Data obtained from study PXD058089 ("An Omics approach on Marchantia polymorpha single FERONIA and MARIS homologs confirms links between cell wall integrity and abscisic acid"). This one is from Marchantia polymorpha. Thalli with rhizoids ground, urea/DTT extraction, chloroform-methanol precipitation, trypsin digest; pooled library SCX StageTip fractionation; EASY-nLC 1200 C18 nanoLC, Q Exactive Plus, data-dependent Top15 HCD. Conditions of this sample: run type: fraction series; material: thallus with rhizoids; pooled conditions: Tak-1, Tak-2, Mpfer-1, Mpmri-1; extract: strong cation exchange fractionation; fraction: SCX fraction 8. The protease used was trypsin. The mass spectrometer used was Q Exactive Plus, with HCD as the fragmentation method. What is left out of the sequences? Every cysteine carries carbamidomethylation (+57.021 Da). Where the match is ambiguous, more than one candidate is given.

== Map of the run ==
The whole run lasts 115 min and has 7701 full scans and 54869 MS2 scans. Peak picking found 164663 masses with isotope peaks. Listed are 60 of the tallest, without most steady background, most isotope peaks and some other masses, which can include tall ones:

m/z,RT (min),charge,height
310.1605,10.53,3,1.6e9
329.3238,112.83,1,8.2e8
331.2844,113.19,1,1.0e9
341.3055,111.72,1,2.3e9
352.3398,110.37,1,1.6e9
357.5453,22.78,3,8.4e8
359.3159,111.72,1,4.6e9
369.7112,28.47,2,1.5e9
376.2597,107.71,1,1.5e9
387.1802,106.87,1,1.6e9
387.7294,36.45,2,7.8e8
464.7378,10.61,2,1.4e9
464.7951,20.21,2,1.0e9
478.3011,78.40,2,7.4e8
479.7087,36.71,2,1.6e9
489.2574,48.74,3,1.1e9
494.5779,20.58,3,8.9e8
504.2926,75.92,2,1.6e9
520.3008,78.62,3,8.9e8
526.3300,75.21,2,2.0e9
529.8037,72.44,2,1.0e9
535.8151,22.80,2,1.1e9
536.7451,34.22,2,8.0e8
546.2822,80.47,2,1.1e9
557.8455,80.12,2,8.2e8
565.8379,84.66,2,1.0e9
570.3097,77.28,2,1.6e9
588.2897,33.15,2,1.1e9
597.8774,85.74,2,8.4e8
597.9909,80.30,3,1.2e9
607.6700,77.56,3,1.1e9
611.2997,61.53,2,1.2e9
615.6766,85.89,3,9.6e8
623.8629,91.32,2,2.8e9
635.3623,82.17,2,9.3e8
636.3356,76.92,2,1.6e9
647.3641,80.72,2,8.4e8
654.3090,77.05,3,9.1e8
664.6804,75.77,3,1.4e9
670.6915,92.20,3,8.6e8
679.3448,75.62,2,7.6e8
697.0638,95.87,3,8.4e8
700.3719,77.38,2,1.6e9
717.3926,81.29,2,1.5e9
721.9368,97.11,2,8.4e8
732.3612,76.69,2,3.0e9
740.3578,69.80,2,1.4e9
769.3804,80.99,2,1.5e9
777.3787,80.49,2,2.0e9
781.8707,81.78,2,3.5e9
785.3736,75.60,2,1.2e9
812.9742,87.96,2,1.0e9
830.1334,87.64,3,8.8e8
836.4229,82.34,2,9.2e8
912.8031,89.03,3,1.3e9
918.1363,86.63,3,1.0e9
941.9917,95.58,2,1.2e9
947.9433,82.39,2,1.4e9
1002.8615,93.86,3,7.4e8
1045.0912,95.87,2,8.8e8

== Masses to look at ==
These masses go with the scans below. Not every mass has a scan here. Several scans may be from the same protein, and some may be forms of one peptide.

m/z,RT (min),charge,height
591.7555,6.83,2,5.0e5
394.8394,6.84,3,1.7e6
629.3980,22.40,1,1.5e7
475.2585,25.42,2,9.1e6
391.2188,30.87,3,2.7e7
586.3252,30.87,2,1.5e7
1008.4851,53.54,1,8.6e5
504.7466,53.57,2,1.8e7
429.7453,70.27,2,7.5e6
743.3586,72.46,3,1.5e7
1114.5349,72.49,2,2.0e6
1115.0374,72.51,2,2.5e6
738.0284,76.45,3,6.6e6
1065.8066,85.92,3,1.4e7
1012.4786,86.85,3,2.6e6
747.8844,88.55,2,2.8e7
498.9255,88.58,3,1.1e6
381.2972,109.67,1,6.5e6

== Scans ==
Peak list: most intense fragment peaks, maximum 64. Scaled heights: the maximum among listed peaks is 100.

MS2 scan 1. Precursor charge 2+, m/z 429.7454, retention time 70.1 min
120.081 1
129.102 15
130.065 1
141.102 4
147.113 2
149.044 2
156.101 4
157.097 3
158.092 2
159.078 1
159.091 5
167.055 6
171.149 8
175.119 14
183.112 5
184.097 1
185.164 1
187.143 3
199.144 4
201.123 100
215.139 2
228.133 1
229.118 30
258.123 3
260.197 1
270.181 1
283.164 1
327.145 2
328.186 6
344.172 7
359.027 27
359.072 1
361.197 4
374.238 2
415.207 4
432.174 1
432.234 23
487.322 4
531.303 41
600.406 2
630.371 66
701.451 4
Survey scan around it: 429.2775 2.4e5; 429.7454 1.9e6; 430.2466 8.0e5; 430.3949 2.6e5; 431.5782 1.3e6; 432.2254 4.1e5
Call: DIVVAWR
Assignment confidence: 0.99
Matched peaks:
175.119: y1+
361.197: y2+
432.234: y3+
531.303: y4+
630.371: y5+
229.118: b2+
328.186: b3+
158.092: y1-NH3+
344.172: y2-NH3+
415.207: y3-NH3+
201.123: a2+
171.149: internal VV-CO
199.144: internal VV
258.123: internal AW
270.181: internal VVA
159.091: immonium W

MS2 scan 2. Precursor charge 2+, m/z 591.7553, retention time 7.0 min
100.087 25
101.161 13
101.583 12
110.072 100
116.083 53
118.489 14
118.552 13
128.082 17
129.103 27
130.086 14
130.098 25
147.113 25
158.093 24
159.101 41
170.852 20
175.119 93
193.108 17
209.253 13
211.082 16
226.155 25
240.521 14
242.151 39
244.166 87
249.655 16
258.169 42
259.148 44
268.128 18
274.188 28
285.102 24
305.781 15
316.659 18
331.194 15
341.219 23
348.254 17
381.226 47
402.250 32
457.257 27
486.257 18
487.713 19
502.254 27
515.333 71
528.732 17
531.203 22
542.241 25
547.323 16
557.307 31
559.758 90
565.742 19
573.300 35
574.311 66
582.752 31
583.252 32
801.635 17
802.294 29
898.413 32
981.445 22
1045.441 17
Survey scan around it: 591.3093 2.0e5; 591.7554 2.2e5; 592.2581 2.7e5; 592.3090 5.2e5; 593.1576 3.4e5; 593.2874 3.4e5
Call: HM[+15.9949]EECVPHK
Assignment confidence: 0.95
Matched peaks:
147.113: y1+
381.226: y3+
898.413: y7+
1045.441: y8+
285.102: b2+
802.294: b6+
129.103: y1-H2O+
130.086: y1-NH3+
981.445: y8-CH4SO+
559.758: precursor-CH4SO++
582.752: precursor-H2O++
110.072: immonium H
583.252: precursor-H2O++ M+1

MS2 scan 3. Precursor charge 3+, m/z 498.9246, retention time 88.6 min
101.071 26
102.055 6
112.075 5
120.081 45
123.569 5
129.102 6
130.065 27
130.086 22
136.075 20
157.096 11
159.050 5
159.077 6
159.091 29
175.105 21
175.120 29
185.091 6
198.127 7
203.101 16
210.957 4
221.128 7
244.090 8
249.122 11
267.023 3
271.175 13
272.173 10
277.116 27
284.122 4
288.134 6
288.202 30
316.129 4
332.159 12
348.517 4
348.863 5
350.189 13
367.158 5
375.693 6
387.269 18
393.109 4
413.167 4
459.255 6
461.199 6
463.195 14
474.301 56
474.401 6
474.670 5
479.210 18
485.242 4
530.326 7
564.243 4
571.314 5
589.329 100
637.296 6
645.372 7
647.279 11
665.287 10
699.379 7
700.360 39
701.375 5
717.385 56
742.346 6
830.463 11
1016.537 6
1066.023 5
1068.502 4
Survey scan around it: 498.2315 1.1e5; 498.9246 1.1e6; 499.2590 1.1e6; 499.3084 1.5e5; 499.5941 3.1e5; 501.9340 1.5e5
Call: TTFEWLQDSVLR
Assignment confidence: 0.99
Matched peaks:
175.120: y1+
288.202: y2+
387.269: y3+
474.301: y4+
589.329: y5+
717.385: y6+
830.463: y7+
1016.537: y8+
203.101: b2+
479.210: b4+
665.287: b5+
271.175: y2-NH3+
571.314: y5-H2O+
699.379: y6-H2O+
700.360: y6-NH3+
350.189: y6-H2O++
185.091: b2-H2O+
332.159: b3-H2O+
461.199: b4-H2O+
647.279: b5-H2O+
175.105: a2+
637.296: a5+
221.128: internal TF-CO
244.090: internal QD
249.122: internal TF
277.116: internal FE
288.134: internal EW-CO
316.129: internal EW
463.195: internal FEW
564.243: internal TFEW
101.071: immonium Q
102.055: immonium E
120.081: immonium F
159.091: immonium W

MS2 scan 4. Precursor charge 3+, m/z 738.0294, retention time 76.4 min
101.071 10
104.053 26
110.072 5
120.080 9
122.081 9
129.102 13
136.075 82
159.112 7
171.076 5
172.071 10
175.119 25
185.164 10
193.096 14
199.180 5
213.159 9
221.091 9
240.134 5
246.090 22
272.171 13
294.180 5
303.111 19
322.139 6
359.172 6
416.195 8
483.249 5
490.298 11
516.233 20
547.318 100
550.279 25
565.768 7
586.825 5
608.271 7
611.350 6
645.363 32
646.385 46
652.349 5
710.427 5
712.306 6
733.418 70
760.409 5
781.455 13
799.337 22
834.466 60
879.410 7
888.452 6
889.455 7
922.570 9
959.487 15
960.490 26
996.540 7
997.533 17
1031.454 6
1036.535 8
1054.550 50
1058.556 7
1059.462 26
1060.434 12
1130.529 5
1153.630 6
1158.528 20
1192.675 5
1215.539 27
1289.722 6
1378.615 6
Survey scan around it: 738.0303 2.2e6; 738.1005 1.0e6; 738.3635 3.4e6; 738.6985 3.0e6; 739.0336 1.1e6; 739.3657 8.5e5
Call: MNLTDHSPYVGYTSVGTTLR
Assignment confidence: 0.99
Matched peaks:
175.119: y1+
490.298: y4+
547.318: y5+
646.385: y6+
733.418: y7+
834.466: y8+
997.533: y9+
1054.550: y10+
1153.630: y11+
246.090: b2+
359.172: b3+
712.306: b6+
799.337: b7+
1059.462: b9+
1158.528: b10+
1215.539: b11+
608.271: b11++
1378.615: b12+
1036.535: y10-H2O+
1031.454: a9+
1130.529: a10+
193.096: internal GY-CO
221.091: internal GY
322.139: internal GYT
104.053: immonium M
110.072: immonium H
136.075: immonium Y

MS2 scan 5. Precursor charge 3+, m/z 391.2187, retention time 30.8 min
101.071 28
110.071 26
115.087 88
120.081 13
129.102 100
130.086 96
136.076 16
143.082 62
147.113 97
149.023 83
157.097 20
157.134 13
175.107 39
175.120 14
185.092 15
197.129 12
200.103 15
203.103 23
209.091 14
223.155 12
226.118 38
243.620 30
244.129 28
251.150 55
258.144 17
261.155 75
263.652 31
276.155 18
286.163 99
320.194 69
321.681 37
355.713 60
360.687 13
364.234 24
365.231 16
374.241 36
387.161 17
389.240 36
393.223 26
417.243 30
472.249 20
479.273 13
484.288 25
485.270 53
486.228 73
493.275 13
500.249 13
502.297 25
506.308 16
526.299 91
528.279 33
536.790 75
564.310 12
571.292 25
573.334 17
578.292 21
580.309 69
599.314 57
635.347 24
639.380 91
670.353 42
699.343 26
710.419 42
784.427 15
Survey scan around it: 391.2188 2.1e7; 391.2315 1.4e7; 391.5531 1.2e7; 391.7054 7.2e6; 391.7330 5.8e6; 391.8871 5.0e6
Call: VDRDLAQINK
Assignment confidence: 0.99
Matched peaks:
147.113: y1+
261.155: y2+
374.241: y3+
502.297: y4+
573.334: y5+
479.273: y8++
536.790: y9++
486.228: b4+
243.620: b4++
599.314: b5+
670.353: b6+
129.102: y1-H2O+
130.086: y1-NH3+
244.129: y2-NH3+
484.288: y4-H2O+
485.270: y4-NH3+
528.279: y9-NH3++
387.161: internal DRD
500.249: internal DRDL
101.071: immonium Q

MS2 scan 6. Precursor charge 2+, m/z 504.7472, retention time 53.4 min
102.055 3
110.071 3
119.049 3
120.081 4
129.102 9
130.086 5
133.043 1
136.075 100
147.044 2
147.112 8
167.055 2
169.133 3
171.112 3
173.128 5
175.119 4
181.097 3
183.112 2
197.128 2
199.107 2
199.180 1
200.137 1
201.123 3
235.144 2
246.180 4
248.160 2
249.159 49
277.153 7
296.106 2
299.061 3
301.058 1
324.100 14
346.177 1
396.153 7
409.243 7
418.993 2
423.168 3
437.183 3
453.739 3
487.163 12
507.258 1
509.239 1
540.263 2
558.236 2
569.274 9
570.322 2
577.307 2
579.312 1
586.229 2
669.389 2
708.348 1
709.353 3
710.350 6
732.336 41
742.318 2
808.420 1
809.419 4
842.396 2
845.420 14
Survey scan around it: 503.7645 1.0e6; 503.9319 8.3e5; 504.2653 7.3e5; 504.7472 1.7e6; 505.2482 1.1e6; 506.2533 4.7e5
Call: YLYCYVK
Assignment confidence: 0.99
Matched peaks:
147.112: y1+
246.180: y2+
409.243: y3+
569.274: y4+
732.336: y5+
845.420: y6+
277.153: b2+
129.102: y1-H2O+
130.086: y1-NH3+
249.159: a2+
296.106: internal YC-CO
324.100: internal YC
423.168: internal CYV
437.183: internal LYC
487.163: internal YCY
586.229: internal YCYV
133.043: immonium C(cam)
136.075: immonium Y

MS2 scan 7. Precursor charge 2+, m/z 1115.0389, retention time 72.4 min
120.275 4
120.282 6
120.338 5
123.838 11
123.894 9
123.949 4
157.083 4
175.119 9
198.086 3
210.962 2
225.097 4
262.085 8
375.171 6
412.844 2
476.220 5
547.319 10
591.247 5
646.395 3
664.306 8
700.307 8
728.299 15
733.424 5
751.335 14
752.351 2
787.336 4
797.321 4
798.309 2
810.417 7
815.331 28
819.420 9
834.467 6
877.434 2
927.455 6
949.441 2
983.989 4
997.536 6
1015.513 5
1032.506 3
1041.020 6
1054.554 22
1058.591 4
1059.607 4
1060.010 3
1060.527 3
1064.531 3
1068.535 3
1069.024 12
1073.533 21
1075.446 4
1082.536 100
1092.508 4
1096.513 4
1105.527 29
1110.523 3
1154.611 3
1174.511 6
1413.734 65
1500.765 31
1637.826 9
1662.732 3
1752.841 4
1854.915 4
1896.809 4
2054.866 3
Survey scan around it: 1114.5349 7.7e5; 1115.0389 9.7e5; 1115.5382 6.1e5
Call: M[+15.9949]NLTDHSPYVGYTSVGTTLR with an M+1 precursor
Assignment confidence: 0.99
Matched peaks:
175.119: y1+
547.319: y5+
646.395: y6+
733.424: y7+
834.467: y8+
997.536: y9+
1054.554: y10+
1413.734: y13+
1500.765: y14+
1637.826: y15+
819.420: y15++
1752.841: y16+
927.455: y17++
983.989: y18++
1041.020: y19++
262.085: b2+
375.171: b3+
476.220: b4+
591.247: b5+
728.299: b6+
815.331: b7+
1075.446: b9+
1174.511: b10+
810.417: y15-H2O++
1032.506: y19-NH3++
198.086: b2-CH4SO+
664.306: b6-CH4SO+
751.335: b7-CH4SO+
797.321: b7-H2O+
798.309: b7-NH3+
1110.523: b10-CH4SO+
700.307: a6+
787.336: a7+
1082.536: precursor-CH4SO++
1105.527: precursor-H2O++
225.097: internal HS

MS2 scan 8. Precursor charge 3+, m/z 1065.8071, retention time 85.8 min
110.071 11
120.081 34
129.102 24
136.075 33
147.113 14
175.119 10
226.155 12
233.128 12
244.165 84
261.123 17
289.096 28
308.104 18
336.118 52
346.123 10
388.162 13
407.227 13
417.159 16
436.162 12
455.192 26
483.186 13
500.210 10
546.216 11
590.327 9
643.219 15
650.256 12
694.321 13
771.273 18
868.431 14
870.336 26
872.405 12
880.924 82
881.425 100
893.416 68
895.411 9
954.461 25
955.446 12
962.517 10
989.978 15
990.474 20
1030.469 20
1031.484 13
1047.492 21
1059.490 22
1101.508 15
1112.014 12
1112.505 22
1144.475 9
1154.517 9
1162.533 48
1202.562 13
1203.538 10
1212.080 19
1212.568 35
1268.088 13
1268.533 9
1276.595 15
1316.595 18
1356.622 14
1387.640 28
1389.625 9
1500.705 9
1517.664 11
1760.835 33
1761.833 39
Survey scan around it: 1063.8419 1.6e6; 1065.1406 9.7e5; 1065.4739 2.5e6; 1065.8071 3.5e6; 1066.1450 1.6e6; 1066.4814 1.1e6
Call: YGDFCQVTEDAFPYIANTAHPTGCAYPK with an M+2 precursor
Assignment confidence: 0.99
Matched peaks:
147.113: y1+
244.165: y2+
407.227: y3+
893.416: y8+
1030.469: y9+
1101.508: y10+
1202.562: y11+
1316.595: y12+
1387.640: y13+
694.321: y13++
1500.705: y14+
1760.835: y16+
880.924: y16++
954.461: y17++
989.978: y18++
1047.492: y19++
1112.014: y20++
1162.533: y21++
1212.080: y22++
336.118: b3+
483.186: b4+
643.219: b5+
771.273: b6+
870.336: b7+
129.102: y1-H2O+
226.155: y2-H2O+
872.405: y16-NH3++
1203.538: y22-NH3++
455.192: a4+
233.128: internal PY-CO
261.123: internal PY
289.096: internal CQ
308.104: internal FC
346.123: internal TED
388.162: internal CQV
417.159: internal TEDA
436.162: internal FCQ
650.256: internal PTGCAY
110.071: immonium H
120.081: immonium F
136.075: immonium Y
881.425: y16++ M+1
990.474: y18++ M+1
1761.833: y16+ M+1

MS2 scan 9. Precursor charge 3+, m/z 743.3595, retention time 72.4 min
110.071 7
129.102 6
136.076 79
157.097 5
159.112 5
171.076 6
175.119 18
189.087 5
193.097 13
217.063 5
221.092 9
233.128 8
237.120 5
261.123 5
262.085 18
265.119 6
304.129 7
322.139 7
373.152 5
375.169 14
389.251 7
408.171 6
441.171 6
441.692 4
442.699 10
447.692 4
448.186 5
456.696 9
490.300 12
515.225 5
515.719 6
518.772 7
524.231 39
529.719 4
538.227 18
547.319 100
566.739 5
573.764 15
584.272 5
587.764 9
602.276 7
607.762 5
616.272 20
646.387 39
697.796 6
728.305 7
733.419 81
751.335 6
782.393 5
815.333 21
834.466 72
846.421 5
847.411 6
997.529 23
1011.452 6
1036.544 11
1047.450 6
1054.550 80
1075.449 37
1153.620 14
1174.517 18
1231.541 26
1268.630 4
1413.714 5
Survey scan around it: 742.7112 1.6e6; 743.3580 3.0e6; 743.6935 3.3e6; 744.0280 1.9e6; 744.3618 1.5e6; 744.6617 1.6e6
Compared with scan 4, the neutral mass is about 15.99 Da heavier. Recurring here: scan 4's y4+, y5+, y6+, y7+, y8+, y9+, y10+ and y11+. Moved by the same mass: scan 4's b2+ to 262.085, b3+ to 375.169, b6+ to 728.305, b7+ to 815.333, b9+ to 1075.449.
Call: M[+15.9949]NLTDHSPYVGYTSVGTTLR
Assignment confidence: 0.99
Matched peaks:
175.119: y1+
389.251: y3+
490.300: y4+
547.319: y5+
646.387: y6+
733.419: y7+
834.466: y8+
997.529: y9+
1054.550: y10+
1153.620: y11+
262.085: b2+
375.169: b3+
728.305: b6+
815.333: b7+
408.171: b7++
456.696: b8++
1075.449: b9+
538.227: b9++
1174.517: b10+
587.764: b10++
1231.541: b11+
616.272: b11++
1036.544: y10-H2O+
518.772: y10-H2O++
751.335: b7-CH4SO+
447.692: b8-H2O++
448.186: b8-NH3++
1011.452: b9-CH4SO+
529.719: b9-NH3++
607.762: b11-NH3++
1047.450: a9+
129.102: internal VG-CO
157.097: internal VG
171.076: internal TS-H2O
189.087: internal TS
193.097: internal GY-CO
221.092: internal GY
233.128: internal PY-CO
261.123: internal PY
265.119: internal YT
304.129: internal GYT-H2O
322.139: internal GYT
441.171: internal TDHS
110.071: immonium H
136.076: immonium Y

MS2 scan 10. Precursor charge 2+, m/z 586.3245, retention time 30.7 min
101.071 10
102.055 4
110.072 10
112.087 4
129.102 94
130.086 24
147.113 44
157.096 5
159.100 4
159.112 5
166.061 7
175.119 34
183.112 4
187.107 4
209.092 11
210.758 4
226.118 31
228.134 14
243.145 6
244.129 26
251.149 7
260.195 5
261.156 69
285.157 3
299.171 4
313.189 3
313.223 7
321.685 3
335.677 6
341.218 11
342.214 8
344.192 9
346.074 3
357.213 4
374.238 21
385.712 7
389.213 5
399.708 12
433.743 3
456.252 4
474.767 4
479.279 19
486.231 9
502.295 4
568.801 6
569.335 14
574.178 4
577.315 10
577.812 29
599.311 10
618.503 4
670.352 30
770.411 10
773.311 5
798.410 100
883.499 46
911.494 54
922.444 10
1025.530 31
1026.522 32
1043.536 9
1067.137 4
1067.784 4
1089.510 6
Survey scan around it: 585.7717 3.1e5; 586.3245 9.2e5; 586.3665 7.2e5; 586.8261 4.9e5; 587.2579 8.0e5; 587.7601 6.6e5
The same neutral mass as scan 5, in a different charge state and at about the same time. Shared peaks include that scan's b4+, b5+, b6+, y1+, y2+, y3+, y4+ and y8++.
Call: VDRDLAQINK
Assignment confidence: 0.99
Matched peaks:
147.113: y1+
261.156: y2+
374.238: y3+
502.295: y4+
479.279: y8++
486.231: b4+
599.311: b5+
670.352: b6+
335.677: b6++
798.410: b7+
399.708: b7++
911.494: b8+
456.252: b8++
1025.530: b9+
129.102: y1-H2O+
130.086: y1-NH3+
243.145: y2-H2O+
244.129: y2-NH3+
357.213: y3-NH3+
187.107: a2+
770.411: a7+
883.499: a8+
577.315: precursor-H2O++
577.812: precursor-NH3++
228.134: internal IN
313.189: internal LAQ
101.071: immonium Q
112.087: immonium R-NH3

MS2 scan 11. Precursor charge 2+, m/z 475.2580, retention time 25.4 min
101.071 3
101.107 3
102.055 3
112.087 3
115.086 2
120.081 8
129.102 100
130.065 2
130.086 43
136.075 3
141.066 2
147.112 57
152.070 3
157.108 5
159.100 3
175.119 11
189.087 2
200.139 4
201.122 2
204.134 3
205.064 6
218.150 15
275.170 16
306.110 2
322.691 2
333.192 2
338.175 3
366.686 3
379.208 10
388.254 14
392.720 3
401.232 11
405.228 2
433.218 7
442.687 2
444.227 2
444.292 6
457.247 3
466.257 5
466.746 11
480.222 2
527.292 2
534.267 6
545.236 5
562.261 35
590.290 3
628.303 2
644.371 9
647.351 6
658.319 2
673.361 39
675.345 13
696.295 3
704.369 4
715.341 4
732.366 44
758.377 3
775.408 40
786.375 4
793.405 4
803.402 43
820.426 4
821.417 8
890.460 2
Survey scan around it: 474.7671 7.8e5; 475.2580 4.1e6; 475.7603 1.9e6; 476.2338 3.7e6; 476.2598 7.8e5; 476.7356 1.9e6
Call: RFEELGAK
Assignment confidence: 0.99
Matched peaks:
147.112: y1+
218.150: y2+
275.170: y3+
388.254: y4+
793.405: y7+
433.218: b3+
562.261: b4+
675.345: b5+
338.175: b5++
732.366: b6+
366.686: b6++
803.402: b7+
129.102: y1-H2O+
130.086: y1-NH3+
200.139: y2-H2O+
201.122: y2-NH3+
545.236: b4-NH3+
658.319: b5-NH3+
715.341: b6-NH3+
786.375: b7-NH3+
405.228: a3+
534.267: a4+
647.351: a5+
704.369: a6+
775.408: a7+
466.257: precursor-H2O++
466.746: precursor-NH3++
101.107: immonium K
102.055: immonium E
112.087: immonium R-NH3
120.081: immonium F

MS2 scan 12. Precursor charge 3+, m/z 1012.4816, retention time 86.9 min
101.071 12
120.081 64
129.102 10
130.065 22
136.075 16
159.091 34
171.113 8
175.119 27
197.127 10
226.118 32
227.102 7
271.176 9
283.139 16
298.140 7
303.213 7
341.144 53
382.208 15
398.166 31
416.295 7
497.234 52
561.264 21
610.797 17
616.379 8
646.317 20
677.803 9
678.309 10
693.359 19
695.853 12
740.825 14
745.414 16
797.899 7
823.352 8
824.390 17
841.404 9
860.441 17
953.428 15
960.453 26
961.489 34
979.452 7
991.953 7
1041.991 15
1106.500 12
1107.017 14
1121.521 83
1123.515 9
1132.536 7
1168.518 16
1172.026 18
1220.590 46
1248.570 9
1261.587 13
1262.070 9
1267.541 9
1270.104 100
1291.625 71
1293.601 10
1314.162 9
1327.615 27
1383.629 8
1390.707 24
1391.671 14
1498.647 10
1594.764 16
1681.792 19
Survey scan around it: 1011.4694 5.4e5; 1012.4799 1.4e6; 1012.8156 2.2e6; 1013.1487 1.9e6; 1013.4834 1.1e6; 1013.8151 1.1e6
Call: VGPQDPVMETNWSGFVAVCTDEAEIKR
Assignment confidence: 0.99
Matched peaks:
175.119: y1+
303.213: y2+
416.295: y3+
616.379: y5+
745.414: y6+
860.441: y7+
961.489: y8+
1121.521: y9+
561.264: y9++
1220.590: y10+
610.797: y10++
1291.625: y11+
646.317: y11++
1390.707: y12+
695.853: y12++
1594.764: y14+
797.899: y14++
1681.792: y15+
841.404: y15++
1041.991: y18++
1106.500: y19++
1172.026: y20++
1270.104: y22++
1327.615: y23++
1391.671: y24++
979.452: y26+++
382.208: b4+
497.234: b5+
693.359: b7+
824.390: b8+
953.428: b9+
1168.518: b11+
1498.647: b14+
1261.587: y22-NH3++
129.102: a2+
171.113: internal VA
197.127: internal PV
226.118: internal PQ
283.139: internal GPQ
341.144: internal PQD
398.166: internal GPQD
101.071: immonium Q
120.081: immonium F
159.091: immonium W

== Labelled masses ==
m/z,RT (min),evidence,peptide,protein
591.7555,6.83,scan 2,HM[+15.9949]EECVPHK,Phospholipase A1 (A0A176W5H7)
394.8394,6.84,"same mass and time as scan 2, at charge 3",HM[+15.9949]EECVPHK,Phospholipase A1 (A0A176W5H7)
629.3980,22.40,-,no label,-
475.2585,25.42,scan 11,RFEELGAK,Phospholipase A1 (A0A176W5H7)
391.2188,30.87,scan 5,VDRDLAQINK,Phospholipase A1 (A0A176W5H7)
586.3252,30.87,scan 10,VDRDLAQINK,Phospholipase A1 (A0A176W5H7)
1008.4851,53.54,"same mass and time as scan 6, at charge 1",YLYCYVK,Phospholipase A1 (A0A176W5H7)
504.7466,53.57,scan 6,YLYCYVK,Phospholipase A1 (A0A176W5H7)
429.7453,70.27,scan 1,DIVVAWR,Phospholipase A1 (A0A176W5H7)
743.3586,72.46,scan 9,M[+15.9949]NLTDHSPYVGYTSVGTTLR,Phospholipase A1 (A0A176W5H7)
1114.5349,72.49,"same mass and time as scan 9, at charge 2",M[+15.9949]NLTDHSPYVGYTSVGTTLR,Phospholipase A1 (A0A176W5H7)
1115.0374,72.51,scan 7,M[+15.9949]NLTDHSPYVGYTSVGTTLR with an M+1 precursor,Phospholipase A1 (A0A176W5H7)
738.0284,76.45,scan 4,MNLTDHSPYVGYTSVGTTLR,Phospholipase A1 (A0A176W5H7)
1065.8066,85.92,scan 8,YGDFCQVTEDAFPYIANTAHPTGCAYPK with an M+2 precursor,Phospholipase A1 (A0A176W5H7)
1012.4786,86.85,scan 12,VGPQDPVMETNWSGFVAVCTDEAEIKR,Phospholipase A1 (A0A176W5H7)
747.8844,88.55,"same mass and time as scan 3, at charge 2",TTFEWLQDSVLR,Phospholipase A1 (A0A176W5H7)
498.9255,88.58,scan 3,TTFEWLQDSVLR,Phospholipase A1 (A0A176W5H7)
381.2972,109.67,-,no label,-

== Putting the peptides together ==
- Scans 1, 2, 3, 4, 5, 6, 7, 8, 9, 10, 11 and 12: 9 peptides of Phospholipase A1 (AXG93_223s1230, A0A176W5H7). These scans cover residues 117-125, 192-219, 238-244, 248-274, 279-285, 289-300, 415-422, 478-497 and 554-563 of its 612 residues.